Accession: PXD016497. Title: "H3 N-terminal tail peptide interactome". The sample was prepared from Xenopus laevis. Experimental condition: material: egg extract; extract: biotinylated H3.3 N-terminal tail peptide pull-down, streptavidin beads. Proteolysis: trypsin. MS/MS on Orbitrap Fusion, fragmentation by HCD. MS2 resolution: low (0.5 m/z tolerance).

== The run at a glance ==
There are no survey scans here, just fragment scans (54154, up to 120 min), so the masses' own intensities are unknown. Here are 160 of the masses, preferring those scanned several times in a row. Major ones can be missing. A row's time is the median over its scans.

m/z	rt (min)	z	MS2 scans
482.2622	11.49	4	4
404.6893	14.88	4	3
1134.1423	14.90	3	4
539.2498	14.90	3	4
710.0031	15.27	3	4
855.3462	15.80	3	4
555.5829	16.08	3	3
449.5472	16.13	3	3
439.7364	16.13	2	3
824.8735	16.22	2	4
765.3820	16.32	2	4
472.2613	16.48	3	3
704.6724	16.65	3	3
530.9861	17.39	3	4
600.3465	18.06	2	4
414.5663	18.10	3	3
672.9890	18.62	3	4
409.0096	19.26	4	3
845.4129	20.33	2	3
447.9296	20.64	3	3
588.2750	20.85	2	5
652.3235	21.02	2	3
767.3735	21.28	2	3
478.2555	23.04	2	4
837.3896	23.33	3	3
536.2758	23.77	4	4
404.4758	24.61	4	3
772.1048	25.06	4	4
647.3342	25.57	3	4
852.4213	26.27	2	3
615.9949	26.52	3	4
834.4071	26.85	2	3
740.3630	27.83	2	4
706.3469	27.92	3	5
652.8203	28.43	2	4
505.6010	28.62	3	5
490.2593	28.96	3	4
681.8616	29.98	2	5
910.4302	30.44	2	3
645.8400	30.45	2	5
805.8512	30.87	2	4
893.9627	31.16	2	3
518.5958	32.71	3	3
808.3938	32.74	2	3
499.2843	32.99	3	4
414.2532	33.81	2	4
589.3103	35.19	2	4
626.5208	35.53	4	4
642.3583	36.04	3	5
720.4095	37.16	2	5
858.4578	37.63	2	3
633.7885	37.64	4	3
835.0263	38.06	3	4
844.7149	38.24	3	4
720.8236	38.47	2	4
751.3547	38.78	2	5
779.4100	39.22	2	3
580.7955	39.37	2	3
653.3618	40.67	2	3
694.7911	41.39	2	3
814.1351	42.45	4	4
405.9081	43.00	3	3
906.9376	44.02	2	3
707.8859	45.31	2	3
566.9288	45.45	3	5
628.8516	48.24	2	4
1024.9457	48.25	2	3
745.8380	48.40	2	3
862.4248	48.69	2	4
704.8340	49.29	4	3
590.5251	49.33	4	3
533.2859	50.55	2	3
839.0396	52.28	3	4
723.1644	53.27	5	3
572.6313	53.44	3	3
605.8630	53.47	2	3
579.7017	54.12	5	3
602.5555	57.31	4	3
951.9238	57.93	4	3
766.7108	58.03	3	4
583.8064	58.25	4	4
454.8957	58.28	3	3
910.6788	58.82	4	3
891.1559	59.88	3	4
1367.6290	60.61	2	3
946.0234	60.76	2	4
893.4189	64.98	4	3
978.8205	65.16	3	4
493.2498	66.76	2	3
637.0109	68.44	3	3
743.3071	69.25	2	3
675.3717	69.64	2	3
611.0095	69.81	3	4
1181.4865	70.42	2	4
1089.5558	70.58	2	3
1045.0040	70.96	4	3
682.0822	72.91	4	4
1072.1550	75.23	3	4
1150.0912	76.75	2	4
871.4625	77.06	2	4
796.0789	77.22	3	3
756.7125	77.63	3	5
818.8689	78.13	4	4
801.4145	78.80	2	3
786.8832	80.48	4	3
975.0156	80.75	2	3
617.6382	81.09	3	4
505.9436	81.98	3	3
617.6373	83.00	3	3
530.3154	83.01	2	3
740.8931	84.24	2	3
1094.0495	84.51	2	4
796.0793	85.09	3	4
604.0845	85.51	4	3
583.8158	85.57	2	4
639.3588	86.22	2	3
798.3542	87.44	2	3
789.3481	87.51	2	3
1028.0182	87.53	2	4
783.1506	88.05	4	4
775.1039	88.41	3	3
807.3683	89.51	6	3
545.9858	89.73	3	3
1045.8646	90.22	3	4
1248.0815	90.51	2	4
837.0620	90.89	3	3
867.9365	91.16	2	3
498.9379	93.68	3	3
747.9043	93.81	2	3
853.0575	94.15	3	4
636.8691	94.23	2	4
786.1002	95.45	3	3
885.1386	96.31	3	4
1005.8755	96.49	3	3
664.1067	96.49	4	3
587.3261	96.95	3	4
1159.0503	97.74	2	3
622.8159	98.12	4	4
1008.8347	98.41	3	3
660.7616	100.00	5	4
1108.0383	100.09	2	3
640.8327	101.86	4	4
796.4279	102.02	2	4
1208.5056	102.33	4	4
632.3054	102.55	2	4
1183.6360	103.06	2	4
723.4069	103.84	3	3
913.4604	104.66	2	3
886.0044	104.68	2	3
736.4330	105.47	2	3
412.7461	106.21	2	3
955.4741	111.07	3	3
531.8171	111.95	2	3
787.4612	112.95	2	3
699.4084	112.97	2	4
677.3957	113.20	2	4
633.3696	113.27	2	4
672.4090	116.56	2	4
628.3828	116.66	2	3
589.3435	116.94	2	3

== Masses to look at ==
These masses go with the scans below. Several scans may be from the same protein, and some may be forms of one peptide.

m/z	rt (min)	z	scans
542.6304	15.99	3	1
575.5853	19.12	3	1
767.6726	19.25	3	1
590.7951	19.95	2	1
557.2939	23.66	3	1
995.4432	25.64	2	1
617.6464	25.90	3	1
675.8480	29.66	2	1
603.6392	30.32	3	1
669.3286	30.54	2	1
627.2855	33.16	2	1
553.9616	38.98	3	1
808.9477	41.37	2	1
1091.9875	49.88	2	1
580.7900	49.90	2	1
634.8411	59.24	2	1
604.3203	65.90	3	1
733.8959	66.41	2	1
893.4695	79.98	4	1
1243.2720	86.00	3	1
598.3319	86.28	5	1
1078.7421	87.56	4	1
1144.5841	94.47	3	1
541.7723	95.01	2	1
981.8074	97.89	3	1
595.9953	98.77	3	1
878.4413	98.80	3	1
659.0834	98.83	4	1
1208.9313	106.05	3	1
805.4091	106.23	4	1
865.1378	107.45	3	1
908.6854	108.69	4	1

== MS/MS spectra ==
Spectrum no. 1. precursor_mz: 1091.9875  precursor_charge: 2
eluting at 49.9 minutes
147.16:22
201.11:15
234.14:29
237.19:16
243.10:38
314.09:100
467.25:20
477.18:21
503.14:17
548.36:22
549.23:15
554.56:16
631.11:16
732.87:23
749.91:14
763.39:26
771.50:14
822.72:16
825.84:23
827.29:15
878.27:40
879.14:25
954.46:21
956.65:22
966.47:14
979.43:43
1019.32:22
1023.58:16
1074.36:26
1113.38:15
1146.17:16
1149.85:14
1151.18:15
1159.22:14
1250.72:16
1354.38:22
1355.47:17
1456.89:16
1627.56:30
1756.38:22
First choice: LEAIEGDTDMETDSGAAATASK, probability 99%
From: a variant or close relative of Ubiquitin carboxyl-terminal hydrolase (usp14.S, Q641D7)
Ion assignments: 147.16 -> y1, 234.14 -> y2, 477.18 -> y5, 548.36 -> y6, 763.39 -> y9, 878.27 -> y10, 979.43 -> y11, 554.56 -> y12^2+, 1354.38 -> y14, 1627.56 -> y17, 243.10 -> b2, 314.09 -> b3, 879.14 -> y10 13C, 1355.47 -> y14 13C

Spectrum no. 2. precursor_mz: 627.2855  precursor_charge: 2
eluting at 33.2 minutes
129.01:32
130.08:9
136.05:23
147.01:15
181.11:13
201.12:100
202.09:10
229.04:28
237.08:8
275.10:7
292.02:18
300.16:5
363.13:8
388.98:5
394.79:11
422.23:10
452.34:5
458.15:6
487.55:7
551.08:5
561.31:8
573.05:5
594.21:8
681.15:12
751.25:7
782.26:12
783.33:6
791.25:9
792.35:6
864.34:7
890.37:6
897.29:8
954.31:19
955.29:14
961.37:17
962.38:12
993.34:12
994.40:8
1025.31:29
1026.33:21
First choice: DIAGDTSGDFQK, probability 99%
From: Annexin (anxa1.L, A0A8J0TTD3)
Ion assignments: 147.01 -> y1, 275.10 -> y2, 422.23 -> y3, 594.21 -> y5, 681.15 -> y6, 782.26 -> y7, 897.29 -> y8, 954.31 -> y9, 1025.31 -> y10, 229.04 -> b2, 300.16 -> b3, 573.05 -> b6, 129.01 -> y1-18, 961.37 -> b10-18, 201.12 -> a2, 783.33 -> y7 13C, 955.29 -> y9 13C, 962.38 -> b10-18 13C, 1026.33 -> y10 13C

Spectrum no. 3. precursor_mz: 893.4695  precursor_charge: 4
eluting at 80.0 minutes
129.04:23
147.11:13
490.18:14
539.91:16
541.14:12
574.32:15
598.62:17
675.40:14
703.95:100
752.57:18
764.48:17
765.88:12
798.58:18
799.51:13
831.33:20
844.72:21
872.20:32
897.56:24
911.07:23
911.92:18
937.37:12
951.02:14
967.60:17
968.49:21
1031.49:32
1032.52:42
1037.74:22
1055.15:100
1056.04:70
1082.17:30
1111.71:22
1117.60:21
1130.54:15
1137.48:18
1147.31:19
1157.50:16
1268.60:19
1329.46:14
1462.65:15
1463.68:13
First choice: SDLQQQNITHIAIPPEAYNAVHVTGSPTTVAAVK, probability 60%
From: Glutamine-rich 1 L homeolog (qrich1.L, Q6NU34), if the peptide is right
Ion assignments: 147.11 -> y1, 1031.49 -> y11, 1130.54 -> y12, 1055.15 -> y21^2+, 703.95 -> y21^3+, 1111.71 -> y22^2+, 1147.31 -> y23^2+, 675.40 -> b12^2+, 1462.65 -> b13, 129.04 -> y1-18, 1137.48 -> a10, 1463.68 -> b13 13C

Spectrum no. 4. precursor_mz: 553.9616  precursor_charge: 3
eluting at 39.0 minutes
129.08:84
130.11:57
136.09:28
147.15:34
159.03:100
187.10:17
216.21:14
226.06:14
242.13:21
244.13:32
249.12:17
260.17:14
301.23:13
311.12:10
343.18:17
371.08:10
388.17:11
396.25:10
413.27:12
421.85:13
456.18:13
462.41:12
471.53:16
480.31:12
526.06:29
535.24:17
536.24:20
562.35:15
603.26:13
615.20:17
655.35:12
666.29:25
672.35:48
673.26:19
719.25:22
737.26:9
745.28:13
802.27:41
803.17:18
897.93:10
First choice: GGTLKDDDWGNLKIK, probability 99%
From: Ubiquitin carboxyl-terminal hydrolase (usp14.S, Q641D7)
Ion assignments: 147.15 -> y1, 260.17 -> y2, 388.17 -> y3, 615.20 -> y5, 672.35 -> y6, 666.29 -> y11^2+, 535.24 -> y14^3+, 216.21 -> b3, 129.08 -> y1-18, 242.13 -> y2-18, 655.35 -> y6-17, 311.12 -> b4-18, 802.27 -> b8 or y14^2+, 159.03 -> Imm-W, 673.26 -> y6 13C

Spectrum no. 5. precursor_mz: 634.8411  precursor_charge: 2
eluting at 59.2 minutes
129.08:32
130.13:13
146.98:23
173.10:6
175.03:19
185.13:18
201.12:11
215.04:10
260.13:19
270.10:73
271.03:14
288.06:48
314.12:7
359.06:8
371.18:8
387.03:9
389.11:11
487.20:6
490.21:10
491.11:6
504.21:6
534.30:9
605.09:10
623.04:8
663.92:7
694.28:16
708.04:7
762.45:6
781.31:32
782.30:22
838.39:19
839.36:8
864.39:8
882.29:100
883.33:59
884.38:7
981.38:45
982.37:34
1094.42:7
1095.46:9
First choice: SSLVTSGFTELK, probability 99%
From: Endophilin-B1 (sh3glb1.L, A0A8J1MYD3)
Ion assignments: 260.13 -> y2, 389.11 -> y3, 490.21 -> y4, 694.28 -> y6, 781.31 -> y7, 882.29 -> y8, 981.38 -> y9, 175.03 -> b2, 288.06 -> b3, 387.03 -> b4, 129.08 -> y1-18, 371.18 -> y3-18, 864.39 -> y8-18, 270.10 -> b3-18, 359.06 -> a4, 146.98 -> y1 or a2, 883.33 -> y8 13C, 982.37 -> y9 13C

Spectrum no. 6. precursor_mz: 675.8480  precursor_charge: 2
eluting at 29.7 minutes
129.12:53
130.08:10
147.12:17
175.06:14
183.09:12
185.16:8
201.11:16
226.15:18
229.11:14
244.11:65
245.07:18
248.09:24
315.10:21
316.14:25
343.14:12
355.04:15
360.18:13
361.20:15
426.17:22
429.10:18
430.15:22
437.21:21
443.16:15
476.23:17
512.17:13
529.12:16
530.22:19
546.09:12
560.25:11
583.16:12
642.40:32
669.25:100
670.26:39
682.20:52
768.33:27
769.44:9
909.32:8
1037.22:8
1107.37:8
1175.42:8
First choice: (-17.03)-QVEDKVPEQAPK, probability 99%
From: Ubiquitin carboxyl-terminal hydrolase (usp14.S, Q641D7)
Ion assignments: 147.12 -> y1, 244.11 -> y2, 315.10 -> y3, 443.16 -> y4, 669.25 -> y6, 768.33 -> y7, 583.16 -> b5, 682.20 -> b6, 1107.37 -> b10, 129.12 -> y1-18, 226.15 -> y2-18, 426.17 -> y4-17, 437.21 -> b4-18, 183.09 -> a2, 670.26 -> y6 13C, 769.44 -> y7 13C

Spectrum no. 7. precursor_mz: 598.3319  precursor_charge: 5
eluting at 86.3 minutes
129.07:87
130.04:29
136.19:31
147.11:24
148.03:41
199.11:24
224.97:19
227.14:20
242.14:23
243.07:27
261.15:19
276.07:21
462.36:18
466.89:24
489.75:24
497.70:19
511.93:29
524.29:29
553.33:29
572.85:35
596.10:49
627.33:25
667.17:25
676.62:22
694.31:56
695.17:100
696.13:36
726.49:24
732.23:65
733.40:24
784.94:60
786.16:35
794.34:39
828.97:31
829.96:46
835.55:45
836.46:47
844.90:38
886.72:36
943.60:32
First choice: SHLEEVVLGLLKTPAQYDAHELRGAIK, probability 99%
From: Annexin (anxa1.L, A0A8J0TTD3)
Ion assignments: 147.11 -> y1, 462.36 -> y8^2+, 497.70 -> y9^2+, 784.94 -> y14^2+, 835.55 -> y15^2+, 694.31 -> y19^3+, 732.23 -> y20^3+, 224.97 -> b2, 466.89 -> b4, 596.10 -> b5, 695.17 -> b6, 572.85 -> b16^3+, 886.72 -> b24^3+, 129.07 -> y1-18, 242.14 -> y2-18, 243.07 -> y2-17, 667.17 -> a6, 794.34 -> b7 or b15^2+, 136.19 -> Imm-Y, 696.13 -> b6 13C

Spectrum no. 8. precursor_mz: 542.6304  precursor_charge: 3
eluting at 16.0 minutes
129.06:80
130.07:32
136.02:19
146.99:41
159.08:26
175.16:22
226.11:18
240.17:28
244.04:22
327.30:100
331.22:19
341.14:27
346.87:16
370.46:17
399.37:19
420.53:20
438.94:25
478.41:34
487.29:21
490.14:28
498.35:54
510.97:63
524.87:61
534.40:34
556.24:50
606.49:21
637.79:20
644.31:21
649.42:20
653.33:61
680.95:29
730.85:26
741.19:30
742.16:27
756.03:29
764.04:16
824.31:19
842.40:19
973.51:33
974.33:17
First choice: RIVEQDTMPPKGVR, probability 95%
From: Putative ATP-dependent RNA helicase an3 (an3, P24346)
Ion assignments: 175.16 -> y1, 331.22 -> y3, 556.24 -> y5, 653.33 -> y6, 327.30 -> y6^2+, 498.35 -> b4, 741.19 -> b6, 842.40 -> b7, 973.51 -> b8, 487.29 -> b8^2+, 824.31 -> b7-18, 478.41 -> b8-18^2+, 129.06 -> a1, 341.14 -> a3, 974.33 -> b8 13C

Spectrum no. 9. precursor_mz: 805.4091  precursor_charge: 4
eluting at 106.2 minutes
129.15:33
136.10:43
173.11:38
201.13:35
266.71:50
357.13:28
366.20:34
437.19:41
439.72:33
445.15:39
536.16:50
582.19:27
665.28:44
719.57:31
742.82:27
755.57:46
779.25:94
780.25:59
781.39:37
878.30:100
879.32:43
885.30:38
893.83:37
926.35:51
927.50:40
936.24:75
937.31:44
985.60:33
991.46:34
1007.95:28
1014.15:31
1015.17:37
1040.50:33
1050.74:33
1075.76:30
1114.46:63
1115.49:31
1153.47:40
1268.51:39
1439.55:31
First choice: (+42.01)-SHVAVENVLSLDQQFAGLDLNSADAHGAGIK, probability 99%
From: a variant or close relative of Putative ATP-dependent RNA helicase an3 (an3, P24346)
Ion assignments: 445.15 -> y5, 582.19 -> y6, 926.35 -> y10, 1040.50 -> y11, 1153.47 -> y12, 1268.51 -> y13, 719.57 -> y15^2+, 755.57 -> y16^2+, 1014.15 -> y20^2+, 1114.46 -> y22^2+, 366.20 -> b3, 437.19 -> b4, 536.16 -> b5, 665.28 -> b6, 779.25 -> b7, 878.30 -> b8, 439.72 -> b8^2+, 991.46 -> b9, 780.25 -> b7 13C, 879.32 -> b8 13C

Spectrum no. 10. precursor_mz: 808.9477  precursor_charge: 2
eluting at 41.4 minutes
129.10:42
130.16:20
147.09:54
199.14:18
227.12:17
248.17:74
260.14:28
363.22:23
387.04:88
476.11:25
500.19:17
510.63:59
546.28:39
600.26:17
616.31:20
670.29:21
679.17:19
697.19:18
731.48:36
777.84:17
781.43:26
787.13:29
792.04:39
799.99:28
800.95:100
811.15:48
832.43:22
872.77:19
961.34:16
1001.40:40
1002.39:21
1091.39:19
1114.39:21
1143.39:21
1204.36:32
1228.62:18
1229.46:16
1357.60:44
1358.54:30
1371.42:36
First choice: LLVSRSETDLNEIK, probability 99%
From: Annexin (anxa1.L, A0A8J0TTD3)
Ion assignments: 147.09 -> y1, 260.14 -> y2, 616.31 -> y5, 731.48 -> y6, 832.43 -> y7, 961.34 -> y8, 1204.36 -> y10, 227.12 -> b2, 1001.40 -> b9, 1114.39 -> b10, 1228.62 -> b11, 1357.60 -> b12, 129.10 -> y1-18, 199.14 -> a2, 799.99 -> p-18^2+, 1002.39 -> b9 13C, 1229.46 -> b11 13C, 1358.54 -> b12 13C

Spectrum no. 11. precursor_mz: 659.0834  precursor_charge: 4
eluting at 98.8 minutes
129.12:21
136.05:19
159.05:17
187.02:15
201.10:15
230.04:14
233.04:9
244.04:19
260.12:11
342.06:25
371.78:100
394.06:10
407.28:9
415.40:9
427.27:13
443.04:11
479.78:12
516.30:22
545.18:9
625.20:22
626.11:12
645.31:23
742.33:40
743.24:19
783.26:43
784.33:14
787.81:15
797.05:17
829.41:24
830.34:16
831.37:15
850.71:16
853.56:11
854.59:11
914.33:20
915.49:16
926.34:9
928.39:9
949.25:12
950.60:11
First choice: NDEWIKFDDDKVSIVSPEDILR, probability 99%
From: a variant or close relative of Ubiquitin carboxyl-terminal hydrolase (usp14.S, Q641D7)
Ion assignments: 201.10 -> y3^2+, 516.30 -> y4, 645.31 -> y5, 742.33 -> y6, 371.78 -> y6^2+, 829.41 -> y7, 415.40 -> y7^2+, 928.39 -> y8, 230.04 -> b2, 545.18 -> b4, 797.05 -> b13^2+, 853.56 -> b14^2+, 342.06 -> b3-17, 787.81 -> b13-18^2+, 159.05 -> Imm-W, 743.24 -> y6 13C, 830.34 -> y7 13C

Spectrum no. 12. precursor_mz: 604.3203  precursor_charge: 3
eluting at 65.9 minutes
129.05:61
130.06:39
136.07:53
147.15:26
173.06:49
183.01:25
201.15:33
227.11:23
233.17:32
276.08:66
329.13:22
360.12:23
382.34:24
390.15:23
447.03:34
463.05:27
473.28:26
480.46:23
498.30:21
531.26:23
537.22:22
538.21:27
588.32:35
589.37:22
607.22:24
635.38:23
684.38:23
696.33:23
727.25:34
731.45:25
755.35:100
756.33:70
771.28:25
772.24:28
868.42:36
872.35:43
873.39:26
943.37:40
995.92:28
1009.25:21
First choice: TGRVGNLGLATSFFNEK, probability 99%
From: Putative ATP-dependent RNA helicase an3 (an3, P24346)
Ion assignments: 147.15 -> y1, 276.08 -> y2, 390.15 -> y3, 537.22 -> y4, 684.38 -> y5, 771.28 -> y6, 872.35 -> y7, 943.37 -> y8, 755.35 -> b8, 868.42 -> b9, 129.05 -> y1-18, 873.39 -> y7 13C

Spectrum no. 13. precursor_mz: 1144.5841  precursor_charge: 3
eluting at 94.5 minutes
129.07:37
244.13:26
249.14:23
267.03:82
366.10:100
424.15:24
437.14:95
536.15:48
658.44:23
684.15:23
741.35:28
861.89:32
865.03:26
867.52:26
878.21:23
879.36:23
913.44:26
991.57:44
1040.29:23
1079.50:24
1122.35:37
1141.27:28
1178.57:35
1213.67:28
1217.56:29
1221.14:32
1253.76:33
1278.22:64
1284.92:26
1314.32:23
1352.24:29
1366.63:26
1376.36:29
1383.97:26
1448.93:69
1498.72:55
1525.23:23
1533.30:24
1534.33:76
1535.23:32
Compared with scan 9, the neutral mass is about 213.12 Da heavier. Recurring here: that scan's b3, b4, b5 and b9. Moved by the same mass, divided by the ion's charge: scan 9's y5 to 658.44 (y7 here), y11 to 1253.76 (y13 here), y12 to 1366.63 (y14 here), y16^2+ to 861.89 (y18^2+ here), y22^2+ to 1221.14 (y24^2+ here).
First choice: (+42.01)-SHVAVENVLSLDQQFAGLDLNSADAHGAGIKGR, probability 90%
From: a variant or close relative of Putative ATP-dependent RNA helicase an3 (an3, P24346)
Ion assignments: 658.44 -> y7, 1253.76 -> y13, 1366.63 -> y14, 741.35 -> y15^2+, 861.89 -> y18^2+, 1221.14 -> y24^2+, 1383.97 -> y27^2+, 1448.93 -> y28^2+, 1498.72 -> y29^2+, 267.03 -> b2, 366.10 -> b3, 437.14 -> b4, 536.15 -> b5, 991.57 -> b9, 249.14 -> b2-18, 879.36 -> y26-18^3+ or y26-17^3+, 1217.56 -> b23-17^2+ or b23-18^2+, 1525.23 -> y30-17^2+ or y30-18^2+

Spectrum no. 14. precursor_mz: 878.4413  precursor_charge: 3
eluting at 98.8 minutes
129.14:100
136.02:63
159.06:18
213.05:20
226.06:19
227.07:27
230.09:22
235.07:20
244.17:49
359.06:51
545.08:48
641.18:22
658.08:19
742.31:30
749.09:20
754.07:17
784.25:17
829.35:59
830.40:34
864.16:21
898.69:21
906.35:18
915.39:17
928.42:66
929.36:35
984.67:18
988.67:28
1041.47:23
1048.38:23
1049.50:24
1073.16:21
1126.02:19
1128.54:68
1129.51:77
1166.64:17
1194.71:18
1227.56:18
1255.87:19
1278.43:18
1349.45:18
The same neutral mass as scan 11, in a different charge state and at about the same time. Recurring here: scan 11's b2, b4, y6, y7 and y8.
First choice: NDEWIKFDDDKVSIVSPEDILR, probability 99%
From: a variant or close relative of Ubiquitin carboxyl-terminal hydrolase (usp14.S, Q641D7)
Ion assignments: 742.31 -> y6, 829.35 -> y7, 928.42 -> y8, 1041.47 -> y9, 1128.54 -> y10, 1227.56 -> y11, 988.67 -> y17^2+, 230.09 -> b2, 359.06 -> b3, 545.08 -> b4, 1048.38 -> b8, 1278.43 -> b10, 213.05 -> b2-17, 641.18 -> b5-17, 915.39 -> b7-18 or y16-18^2+, 159.06 -> Imm-W, 830.40 -> y7 13C, 929.36 -> y8 13C

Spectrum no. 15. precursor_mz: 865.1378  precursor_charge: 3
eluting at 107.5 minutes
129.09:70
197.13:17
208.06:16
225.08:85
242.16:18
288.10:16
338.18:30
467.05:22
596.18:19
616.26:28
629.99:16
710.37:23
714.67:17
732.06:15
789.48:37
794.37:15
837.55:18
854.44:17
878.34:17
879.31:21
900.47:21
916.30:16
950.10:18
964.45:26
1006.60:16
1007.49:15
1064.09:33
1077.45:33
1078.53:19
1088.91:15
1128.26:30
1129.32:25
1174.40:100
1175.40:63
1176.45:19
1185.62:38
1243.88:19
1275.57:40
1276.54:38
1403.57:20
First choice: SHLEEVVLGLLKTPAQFDAQELR, probability 99%
From: a variant or close relative of Annexin (anxa1.L, A0A8J0TTD3)
Ion assignments: 288.10 -> y2, 616.26 -> y5, 878.34 -> y7, 1006.60 -> y8, 1174.40 -> y10, 1275.57 -> y11, 1403.57 -> y12, 900.47 -> y16^2+, 950.10 -> y17^2+, 1064.09 -> y19^2+, 1185.62 -> y21^2+, 225.08 -> b2, 338.18 -> b3, 467.05 -> b4, 596.18 -> b5, 964.45 -> b9, 710.37 -> b13^2+, 1088.91 -> b20^2+, 197.13 -> a2, 794.37 -> b7 or b15^2+, 1077.45 -> y9 or b10, 1175.40 -> y10 13C, 1276.54 -> y11 13C

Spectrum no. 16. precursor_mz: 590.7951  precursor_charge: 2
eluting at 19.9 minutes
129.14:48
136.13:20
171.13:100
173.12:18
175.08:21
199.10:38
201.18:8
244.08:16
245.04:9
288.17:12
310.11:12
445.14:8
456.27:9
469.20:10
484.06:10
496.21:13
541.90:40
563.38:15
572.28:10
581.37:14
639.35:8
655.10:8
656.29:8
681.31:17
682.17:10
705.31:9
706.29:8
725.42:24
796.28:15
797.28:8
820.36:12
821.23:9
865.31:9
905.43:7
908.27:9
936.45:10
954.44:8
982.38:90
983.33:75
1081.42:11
First choice: VVGEDGQSVYK, probability 95%
From: Serine/threonine-protein kinase TBK1 (tbk1.S, A0A8J1MT90)
Ion assignments: 310.11 -> y2, 496.21 -> y4, 681.31 -> y6, 796.28 -> y7, 982.38 -> y9, 1081.42 -> y10, 199.10 -> b2, 129.14 -> y1-18, 908.27 -> y8-17, 171.13 -> a2, 136.13 -> Imm-Y, 682.17 -> y6 13C, 797.28 -> y7 13C

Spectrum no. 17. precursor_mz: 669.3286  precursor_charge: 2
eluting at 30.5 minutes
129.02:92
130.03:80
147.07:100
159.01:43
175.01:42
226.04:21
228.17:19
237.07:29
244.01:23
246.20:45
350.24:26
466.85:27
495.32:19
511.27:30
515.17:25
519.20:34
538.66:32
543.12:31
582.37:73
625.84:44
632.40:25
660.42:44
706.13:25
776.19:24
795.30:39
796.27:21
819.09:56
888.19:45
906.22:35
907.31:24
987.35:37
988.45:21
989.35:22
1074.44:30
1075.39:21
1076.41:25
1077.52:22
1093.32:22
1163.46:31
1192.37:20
First choice: SSSSGHYLSWVK, probability 99%
From: Ubiquitin carboxyl-terminal hydrolase (usp14.S, Q641D7)
Ion assignments: 246.20 -> y2, 519.20 -> y4, 632.40 -> y5, 795.30 -> y6, 466.85 -> y7^2+, 989.35 -> y8, 495.32 -> y8^2+, 1076.41 -> y9, 538.66 -> y9^2+, 1163.46 -> y10, 582.37 -> y10^2+, 625.84 -> y11^2+, 175.01 -> b2, 543.12 -> b6, 706.13 -> b7, 906.22 -> b9, 129.02 -> y1-18, 228.17 -> y2-18, 244.01 -> b3-18, 1074.44 -> b10-18, 147.07 -> y1 or a2, 660.42 -> p-18^2+, 159.01 -> Imm-W, 796.27 -> y6 13C, 907.31 -> b9 13C, 1075.39 -> b10-18 13C

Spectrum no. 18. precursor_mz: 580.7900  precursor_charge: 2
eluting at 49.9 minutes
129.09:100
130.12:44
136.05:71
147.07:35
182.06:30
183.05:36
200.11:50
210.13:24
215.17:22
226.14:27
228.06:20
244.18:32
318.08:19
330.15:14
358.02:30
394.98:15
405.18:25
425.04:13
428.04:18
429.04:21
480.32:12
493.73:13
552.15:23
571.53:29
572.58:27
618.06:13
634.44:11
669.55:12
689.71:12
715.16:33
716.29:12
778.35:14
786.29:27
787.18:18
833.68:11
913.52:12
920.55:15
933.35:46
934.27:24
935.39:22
First choice: QVFAYFSGNK, probability 99%
From: Thioredoxin domain-containing protein 17 (txndc17.S, Q3KPS0)
Ion assignments: 147.07 -> y1, 318.08 -> y3, 405.18 -> y4, 552.15 -> y5, 715.16 -> y6, 786.29 -> y7, 933.35 -> y8, 228.06 -> b2, 129.09 -> y1-18, 210.13 -> b2-18, 429.04 -> b4-17, 200.11 -> a2, 358.02 -> b3-17 or y6^2+, 571.53 -> p-18^2+, 136.05 -> Imm-Y, 716.29 -> y6 13C, 787.18 -> y7 13C, 934.27 -> y8 13C

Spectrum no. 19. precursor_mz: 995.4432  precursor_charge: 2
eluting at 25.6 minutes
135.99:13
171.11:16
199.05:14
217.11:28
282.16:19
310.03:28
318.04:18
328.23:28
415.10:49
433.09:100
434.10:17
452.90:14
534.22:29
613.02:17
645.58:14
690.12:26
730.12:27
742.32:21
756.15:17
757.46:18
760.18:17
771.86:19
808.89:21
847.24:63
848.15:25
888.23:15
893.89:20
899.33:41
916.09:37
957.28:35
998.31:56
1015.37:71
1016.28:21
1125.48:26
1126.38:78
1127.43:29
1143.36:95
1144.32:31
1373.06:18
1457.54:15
First choice: QNTHNYSAVQPSETPTES, probability 90%
From: FERM domain-containing protein 8 (frmd8, Q7ZWP1)
Ion assignments: 433.09 -> y4, 534.22 -> y5, 847.24 -> y8, 916.09 -> b8, 1015.37 -> b9, 1143.36 -> b10, 318.04 -> y3-18, 415.10 -> y4-18, 899.33 -> b8-17, 998.31 -> b9-17, 1125.48 -> b10-18, 1126.38 -> b10-17, 888.23 -> a8, 135.99 -> Imm-Y, 434.10 -> y4 13C, 848.15 -> y8 13C, 1016.28 -> b9 13C, 1144.32 -> b10 13C

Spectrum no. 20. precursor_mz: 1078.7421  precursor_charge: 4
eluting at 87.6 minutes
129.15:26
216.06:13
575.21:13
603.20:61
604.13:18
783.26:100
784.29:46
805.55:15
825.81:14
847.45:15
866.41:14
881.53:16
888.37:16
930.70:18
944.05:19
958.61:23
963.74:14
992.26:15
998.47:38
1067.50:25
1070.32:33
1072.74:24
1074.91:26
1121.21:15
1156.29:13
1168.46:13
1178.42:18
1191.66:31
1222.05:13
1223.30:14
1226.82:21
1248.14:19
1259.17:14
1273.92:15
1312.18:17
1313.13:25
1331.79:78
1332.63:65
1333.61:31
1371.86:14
First choice: WSDDRNDEDDWSKPLAPNDRVEQELFSGSN(+0.98)TGINFEK, probability 15%; else WSDDRNDEDDWSKPLAPNDRVEQELFSGSNTGINFEK at M+1, probability 15%; else WSDDRNDEDDWSKPLAPNDRVEQELFSGSNTGIN(+0.98)FEK, probability 15%
From: Putative ATP-dependent RNA helicase an3 (an3, P24346), if the peptide is right
Ion assignments under the best match: 1067.50 -> y10, 1191.66 -> y21^2+, 1331.79 -> y24^2+, 825.81 -> b13^2+, 930.70 -> b15^2+, 129.15 -> y1-18, 1312.18 -> b22-18^2+

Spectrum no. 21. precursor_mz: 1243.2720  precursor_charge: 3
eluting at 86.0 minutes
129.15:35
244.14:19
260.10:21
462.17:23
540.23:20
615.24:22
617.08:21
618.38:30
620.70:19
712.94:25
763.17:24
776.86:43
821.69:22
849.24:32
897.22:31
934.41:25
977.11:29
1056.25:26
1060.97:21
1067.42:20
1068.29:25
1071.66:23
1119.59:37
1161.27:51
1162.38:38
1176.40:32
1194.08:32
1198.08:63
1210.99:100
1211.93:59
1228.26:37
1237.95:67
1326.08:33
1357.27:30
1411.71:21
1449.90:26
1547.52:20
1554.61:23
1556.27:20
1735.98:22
First choice: KAPSRLNSEEQLAQYMSDAGNEFGPGTAYGNALIK, probability 90%
From: a variant or close relative of Endophilin-B1 (sh3glb1.L, A0A8J1MYD3)
Ion assignments: 260.10 -> y2, 615.24 -> y6, 849.24 -> y8, 540.23 -> b5, 620.70 -> b11^2+, 712.94 -> b13^2+, 1060.97 -> b19^2+, 1210.99 -> b22^2+, 1119.59 -> b32^3+, 129.15 -> y1-18, 776.86 -> b14^2+ or y15^2+

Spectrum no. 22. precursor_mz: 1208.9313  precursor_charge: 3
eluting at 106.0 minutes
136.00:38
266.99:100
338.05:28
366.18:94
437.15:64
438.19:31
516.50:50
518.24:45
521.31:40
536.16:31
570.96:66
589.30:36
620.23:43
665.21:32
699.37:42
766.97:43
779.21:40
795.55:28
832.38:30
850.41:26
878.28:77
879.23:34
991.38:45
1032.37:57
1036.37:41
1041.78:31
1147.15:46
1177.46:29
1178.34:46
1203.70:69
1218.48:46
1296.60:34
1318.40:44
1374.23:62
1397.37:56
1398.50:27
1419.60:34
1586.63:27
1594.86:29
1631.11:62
First choice: (+42.01)-SHVAVENVLNLDQQFAGLDLNSADAESGVAGTKGR, probability 99%
From: Putative ATP-dependent RNA helicase an3 (an3, P24346)
Ion assignments: 518.24 -> y5, 589.30 -> y6, 832.38 -> y9, 1032.37 -> y11, 1419.60 -> y15, 766.97 -> y16^2+, 1374.23 -> y27^2+, 1594.86 -> y31^2+, 266.99 -> b2, 366.18 -> b3, 437.15 -> b4, 536.16 -> b5, 665.21 -> b6, 779.21 -> b7, 878.28 -> b8, 991.38 -> b9, 795.55 -> b14^2+, 1397.37 -> b26^2+, 1586.63 -> y31-17^2+, 338.05 -> a3, 850.41 -> a8, 1203.70 -> y24^2+ or b22^2+, 1218.48 -> y13 or b11, 879.23 -> b8 13C

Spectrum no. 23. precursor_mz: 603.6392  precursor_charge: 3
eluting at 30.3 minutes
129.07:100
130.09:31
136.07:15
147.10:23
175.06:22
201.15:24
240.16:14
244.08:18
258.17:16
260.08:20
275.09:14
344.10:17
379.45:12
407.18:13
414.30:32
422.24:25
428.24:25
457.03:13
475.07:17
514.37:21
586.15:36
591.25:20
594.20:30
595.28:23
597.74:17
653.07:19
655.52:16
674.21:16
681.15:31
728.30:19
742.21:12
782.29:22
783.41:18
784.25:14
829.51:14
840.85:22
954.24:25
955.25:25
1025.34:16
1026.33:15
Relative to scan 2, the neutral mass is about 555.34 Da heavier. Shared peaks include scan 2's y1, y2, y3, y5, y6, y7, y9 and y10.
First choice: KDLAKDIAGDTSGDFQK, probability 99%
From: Annexin (anxa1.L, A0A8J0TTD3)
Ion assignments: 147.10 -> y1, 275.09 -> y2, 422.24 -> y3, 594.20 -> y5, 681.15 -> y6, 782.29 -> y7, 954.24 -> y9, 1025.34 -> y10, 840.85 -> y16^2+, 244.08 -> b2, 457.03 -> b9^2+, 514.37 -> b10^2+, 129.07 -> y1-18, 258.17 -> y2-17, 428.24 -> b4 or b8^2+, 597.74 -> p-18^3+

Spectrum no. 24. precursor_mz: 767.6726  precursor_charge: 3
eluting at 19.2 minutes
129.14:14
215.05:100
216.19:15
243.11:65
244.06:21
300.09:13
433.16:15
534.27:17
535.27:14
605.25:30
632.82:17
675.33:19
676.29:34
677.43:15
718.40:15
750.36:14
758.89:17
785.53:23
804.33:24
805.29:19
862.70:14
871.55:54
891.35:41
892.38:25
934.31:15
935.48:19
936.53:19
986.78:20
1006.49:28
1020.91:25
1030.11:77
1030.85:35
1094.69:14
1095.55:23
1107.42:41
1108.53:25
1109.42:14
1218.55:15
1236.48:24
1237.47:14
First choice: LESTEGDSDMETDSGAAATASKK, probability 99%
From: Ubiquitin carboxyl-terminal hydrolase (usp14.S, Q641D7)
Ion assignments: 433.16 -> y4, 534.27 -> y5, 605.25 -> y6, 676.29 -> y7, 804.33 -> y9, 891.35 -> y10, 1006.49 -> y11, 1107.42 -> y12, 1236.48 -> y13, 785.53 -> y16^2+, 871.55 -> y18^2+, 986.78 -> y20^2+, 1030.11 -> y21^2+, 1094.69 -> y22^2+, 243.11 -> b2, 934.31 -> b9, 675.33 -> y14-18^2+, 1020.91 -> y21-18^2+, 215.05 -> a2, 677.43 -> y7 13C, 892.38 -> y10 13C, 1108.53 -> y12 13C, 1237.47 -> y13 13C

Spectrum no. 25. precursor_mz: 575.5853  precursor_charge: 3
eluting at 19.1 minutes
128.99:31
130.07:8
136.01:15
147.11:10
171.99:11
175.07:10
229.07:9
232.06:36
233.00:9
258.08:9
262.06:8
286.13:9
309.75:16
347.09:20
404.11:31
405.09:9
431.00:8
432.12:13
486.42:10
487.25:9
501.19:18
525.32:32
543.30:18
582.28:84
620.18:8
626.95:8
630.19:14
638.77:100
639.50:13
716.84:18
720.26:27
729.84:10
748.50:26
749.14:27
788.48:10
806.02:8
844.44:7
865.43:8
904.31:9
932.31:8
First choice: GGNGYINGMQDDRDGR, probability 99%
From: Putative ATP-dependent RNA helicase an3 (an3, P24346)
Ion assignments: 175.07 -> y1, 232.06 -> y2, 347.09 -> y3, 309.75 -> y5^2+, 525.32 -> y9^2+, 582.28 -> y10^2+, 638.77 -> y11^2+, 720.26 -> y12^2+, 749.14 -> y13^2+, 806.02 -> y14^2+, 229.07 -> b3, 286.13 -> b4, 844.44 -> y7-17, 432.12 -> b5-17, 258.08 -> a4, 136.01 -> Imm-Y

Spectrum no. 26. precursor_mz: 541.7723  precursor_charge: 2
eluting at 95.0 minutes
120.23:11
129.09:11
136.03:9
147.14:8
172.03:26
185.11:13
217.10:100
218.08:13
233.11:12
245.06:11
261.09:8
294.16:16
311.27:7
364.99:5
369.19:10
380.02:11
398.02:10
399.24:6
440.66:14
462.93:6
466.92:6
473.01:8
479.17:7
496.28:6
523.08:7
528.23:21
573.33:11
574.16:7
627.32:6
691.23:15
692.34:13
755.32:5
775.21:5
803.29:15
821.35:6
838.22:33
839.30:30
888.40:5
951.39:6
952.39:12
First choice: MLFYSFFK, probability 95%
From: U6 snRNA-associated Sm-like protein LSm2 (lsm2.L, Q52KE0)
Ion assignments: 147.14 -> y1, 294.16 -> y2, 528.23 -> y4, 691.23 -> y5, 838.22 -> y6, 951.39 -> y7, 245.06 -> b2, 129.09 -> y1-18, 821.35 -> y6-17, 217.10 -> a2, 136.03 -> Imm-Y

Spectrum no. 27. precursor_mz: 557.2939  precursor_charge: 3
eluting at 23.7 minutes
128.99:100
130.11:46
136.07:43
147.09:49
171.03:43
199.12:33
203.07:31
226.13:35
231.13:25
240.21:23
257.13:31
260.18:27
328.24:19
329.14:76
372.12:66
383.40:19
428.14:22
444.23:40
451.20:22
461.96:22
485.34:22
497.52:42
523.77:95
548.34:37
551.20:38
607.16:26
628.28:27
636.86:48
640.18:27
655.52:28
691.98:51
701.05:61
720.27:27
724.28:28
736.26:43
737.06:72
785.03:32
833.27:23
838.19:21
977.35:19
First choice: TPAQYDAHELRGAIK, probability 99%
From: Annexin (anxa1.L, A0A8J0TTD3)
Ion assignments: 147.09 -> y1, 260.18 -> y2, 636.86 -> y11^2+, 701.05 -> y12^2+, 736.26 -> y13^2+, 785.03 -> y14^2+, 523.77 -> y14^3+, 199.12 -> b2, 171.03 -> a2, 628.28 -> y11-17^2+ or y11-18^2+, 136.07 -> Imm-Y

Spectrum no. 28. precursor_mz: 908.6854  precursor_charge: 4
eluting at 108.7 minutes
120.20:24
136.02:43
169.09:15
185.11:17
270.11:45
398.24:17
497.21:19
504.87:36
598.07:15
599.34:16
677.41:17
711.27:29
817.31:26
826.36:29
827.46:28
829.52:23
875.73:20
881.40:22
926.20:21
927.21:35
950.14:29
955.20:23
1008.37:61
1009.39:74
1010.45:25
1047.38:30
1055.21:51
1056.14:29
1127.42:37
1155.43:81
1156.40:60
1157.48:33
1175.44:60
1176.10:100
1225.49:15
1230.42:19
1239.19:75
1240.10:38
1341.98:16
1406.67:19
First choice: EVRYEPYAFPGDVGSINCGYYELQAVLTHQGR, probability 90%
From: Ubiquitin carboxyl-terminal hydrolase (usp14.S, Q641D7)
Ion assignments: 497.21 -> y4, 598.07 -> y5, 711.27 -> y6, 881.40 -> y8, 1009.39 -> y9, 926.20 -> y16^2+, 1055.21 -> y19^2+, 1239.19 -> y23^2+, 826.36 -> y23^3+, 875.73 -> y24^3+, 677.41 -> b5, 1008.37 -> b8, 504.87 -> b8^2+, 1155.43 -> b9, 1406.67 -> b12-18, 1230.42 -> y23-18^2+ or y23-17^2+, 120.20 -> Imm-F, 136.02 -> Imm-Y, 1010.45 -> y9 13C, 1156.40 -> b9 13C

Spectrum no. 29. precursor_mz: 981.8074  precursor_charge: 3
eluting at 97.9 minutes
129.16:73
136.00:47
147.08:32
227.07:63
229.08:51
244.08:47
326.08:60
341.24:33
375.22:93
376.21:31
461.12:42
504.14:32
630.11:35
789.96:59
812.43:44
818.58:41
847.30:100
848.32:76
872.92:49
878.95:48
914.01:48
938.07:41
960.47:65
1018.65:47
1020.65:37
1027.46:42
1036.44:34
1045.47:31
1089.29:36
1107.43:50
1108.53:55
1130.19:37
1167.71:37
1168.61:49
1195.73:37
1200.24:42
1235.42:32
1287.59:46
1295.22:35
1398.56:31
First choice: SDGPFSDESKGQYPEVIFLGTGSAVPMK, probability 90%
From: Zinc phosphodiesterase ELAC protein 2 (LOC108701025, A0A8J1LR48)
Ion assignments: 147.08 -> y1, 375.22 -> y3, 847.30 -> y9, 960.47 -> y10, 504.14 -> b5, 1398.56 -> b13, 1200.24 -> b23^2+, 1107.43 -> y11 or b11, 1235.42 -> b12 or b24^2+, 136.00 -> Imm-Y, 376.21 -> y3 13C

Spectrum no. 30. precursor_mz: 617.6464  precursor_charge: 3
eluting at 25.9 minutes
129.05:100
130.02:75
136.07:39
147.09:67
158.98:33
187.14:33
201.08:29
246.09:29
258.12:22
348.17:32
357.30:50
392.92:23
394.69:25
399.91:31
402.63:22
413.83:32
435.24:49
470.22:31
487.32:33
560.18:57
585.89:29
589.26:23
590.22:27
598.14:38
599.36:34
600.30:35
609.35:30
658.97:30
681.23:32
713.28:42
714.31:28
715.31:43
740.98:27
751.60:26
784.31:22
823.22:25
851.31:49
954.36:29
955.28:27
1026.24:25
Against scan 2, this peptide measures about 597.36 Da heavier. Shared peaks include that scan's y1, y6 and y9.
First choice: RELAKDIAGDTSGDFQK, probability 99%
From: a variant or close relative of Annexin (anxa1.L, A0A8J0TTD3)
Ion assignments: 147.09 -> y1, 681.23 -> y6, 954.36 -> y9, 470.22 -> b4, 598.14 -> b5, 713.28 -> b6, 413.83 -> b7^2+, 585.89 -> b11^2+, 715.31 -> b14^2+, 258.12 -> a2, 129.05 -> a1 or y1-18, 357.30 -> b6^2+ or b10^3+

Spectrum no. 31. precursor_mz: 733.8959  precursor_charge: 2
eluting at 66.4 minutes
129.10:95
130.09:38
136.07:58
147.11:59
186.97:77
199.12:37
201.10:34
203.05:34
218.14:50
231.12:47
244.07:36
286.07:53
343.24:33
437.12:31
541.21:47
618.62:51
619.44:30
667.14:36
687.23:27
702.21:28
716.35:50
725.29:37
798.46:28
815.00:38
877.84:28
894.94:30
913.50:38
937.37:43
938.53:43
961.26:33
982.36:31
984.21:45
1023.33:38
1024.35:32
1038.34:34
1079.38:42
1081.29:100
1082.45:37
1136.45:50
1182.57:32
First choice: TELDAHLENLLAK, probability 99%
From: Endophilin-B1 (sh3glb1.L, A0A8J1MYD3)
Ion assignments: 147.11 -> y1, 218.14 -> y2, 687.23 -> y6, 937.37 -> y8, 231.12 -> b2, 667.14 -> b6, 1023.33 -> b9, 1136.45 -> b10, 129.10 -> y1-18, 203.05 -> a2

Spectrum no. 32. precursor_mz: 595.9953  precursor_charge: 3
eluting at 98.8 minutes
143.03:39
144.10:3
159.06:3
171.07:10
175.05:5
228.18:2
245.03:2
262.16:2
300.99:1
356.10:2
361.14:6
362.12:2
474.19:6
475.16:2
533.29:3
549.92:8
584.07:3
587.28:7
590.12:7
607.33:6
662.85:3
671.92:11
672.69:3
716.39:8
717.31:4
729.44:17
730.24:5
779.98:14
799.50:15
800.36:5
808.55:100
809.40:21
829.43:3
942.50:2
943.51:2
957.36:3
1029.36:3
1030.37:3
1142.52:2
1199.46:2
First choice: GLGTDEDRLIEILVSR, probability 99%
From: Annexin (anxa1.L, A0A8J0TTD3)
Ion assignments: 175.05 -> y1, 262.16 -> y2, 361.14 -> y3, 474.19 -> y4, 587.28 -> y5, 716.39 -> y6, 829.43 -> y7, 942.50 -> y8, 549.92 -> y9^2+, 607.33 -> y10^2+, 671.92 -> y11^2+, 729.44 -> y12^2+, 779.98 -> y13^2+, 808.55 -> y14^2+, 171.07 -> b2, 957.36 -> b9, 1199.46 -> b11, 245.03 -> y2-17, 662.85 -> y11-18^2+, 799.50 -> y14-18^2+, 143.03 -> a2, 590.12 -> p-18^3+, 362.12 -> y3 13C, 475.16 -> y4 13C, 717.31 -> y6 13C

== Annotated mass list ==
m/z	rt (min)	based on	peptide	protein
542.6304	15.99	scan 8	RIVEQDTMPPKGVR	an3
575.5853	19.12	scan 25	GGNGYINGMQDDRDGR	an3
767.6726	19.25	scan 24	LESTEGDSDMETDSGAAATASKK	usp14.S
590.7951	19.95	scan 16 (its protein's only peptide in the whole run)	VVGEDGQSVYK	tbk1.S (rests on one peptide)
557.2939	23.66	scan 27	TPAQYDAHELRGAIK	anxa1.L
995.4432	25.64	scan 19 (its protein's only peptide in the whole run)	QNTHNYSAVQPSETPTES	frmd8 (rests on one peptide)
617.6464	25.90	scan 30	RELAKDIAGDTSGDFQK	a variant or close relative of anxa1.L
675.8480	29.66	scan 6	(-17.03)-QVEDKVPEQAPK	usp14.S
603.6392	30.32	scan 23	KDLAKDIAGDTSGDFQK	anxa1.L
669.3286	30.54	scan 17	SSSSGHYLSWVK	usp14.S
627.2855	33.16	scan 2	DIAGDTSGDFQK	anxa1.L
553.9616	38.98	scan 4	GGTLKDDDWGNLKIK	usp14.S
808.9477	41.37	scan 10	LLVSRSETDLNEIK	anxa1.L
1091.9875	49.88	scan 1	LEAIEGDTDMETDSGAAATASK	a variant or close relative of usp14.S
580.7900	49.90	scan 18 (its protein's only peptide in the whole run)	QVFAYFSGNK	txndc17.S (rests on one peptide)
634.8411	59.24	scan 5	SSLVTSGFTELK	sh3glb1.L
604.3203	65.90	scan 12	TGRVGNLGLATSFFNEK	an3
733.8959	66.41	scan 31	TELDAHLENLLAK	sh3glb1.L
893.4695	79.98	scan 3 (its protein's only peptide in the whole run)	SDLQQQNITHIAIPPEAYNAVHVTGSPTTVAAVK (uncertain)	qrich1.L, if the peptide is right (rests on one peptide)
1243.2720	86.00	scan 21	KAPSRLNSEEQLAQYMSDAGNEFGPGTAYGNALIK	a variant or close relative of sh3glb1.L
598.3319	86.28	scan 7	SHLEEVVLGLLKTPAQYDAHELRGAIK	anxa1.L
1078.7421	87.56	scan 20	WSDDRNDEDDWSKPLAPNDRVEQELFSGSN(+0.98)TGINFEK (only a guess)	an3, if the peptide is right
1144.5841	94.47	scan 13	(+42.01)-SHVAVENVLSLDQQFAGLDLNSADAHGAGIKGR	a variant or close relative of an3
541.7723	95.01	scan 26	MLFYSFFK	lsm2.L
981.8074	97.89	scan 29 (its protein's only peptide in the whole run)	SDGPFSDESKGQYPEVIFLGTGSAVPMK	Zinc phosphodiesterase ELAC protein 2 (A0A8J1LR48) (rests on one peptide)
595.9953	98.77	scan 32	GLGTDEDRLIEILVSR	anxa1.L
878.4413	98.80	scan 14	NDEWIKFDDDKVSIVSPEDILR	a variant or close relative of usp14.S
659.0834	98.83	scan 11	NDEWIKFDDDKVSIVSPEDILR	a variant or close relative of usp14.S
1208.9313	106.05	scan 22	(+42.01)-SHVAVENVLNLDQQFAGLDLNSADAESGVAGTKGR	an3
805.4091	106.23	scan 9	(+42.01)-SHVAVENVLSLDQQFAGLDLNSADAHGAGIK	a variant or close relative of an3
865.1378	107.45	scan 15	SHLEEVVLGLLKTPAQFDAQELR	a variant or close relative of anxa1.L
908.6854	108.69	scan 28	EVRYEPYAFPGDVGSINCGYYELQAVLTHQGR	usp14.S

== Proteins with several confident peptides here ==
- Scans 1, 4, 6, 11, 14, 17, 24 and 28: 7 peptides of Ubiquitin carboxyl-terminal hydrolase (usp14.S, Q641D7) or of its close relatives.
- Scans 2, 7, 10, 15, 23, 27, 30 and 32: 8 peptides of Annexin (anxa1.L, A0A8J0TTD3) or of its close relatives.
- Scans 5, 21 and 31: 3 peptides of Endophilin-B1 (sh3glb1.L, A0A8J1MYD3) or of its close relatives.
- Scans 8, 9, 12, 13, 22 and 25: 6 peptides of Putative ATP-dependent RNA helicase an3 (an3, P24346) or of its close relatives. Scan 20 may belong here too.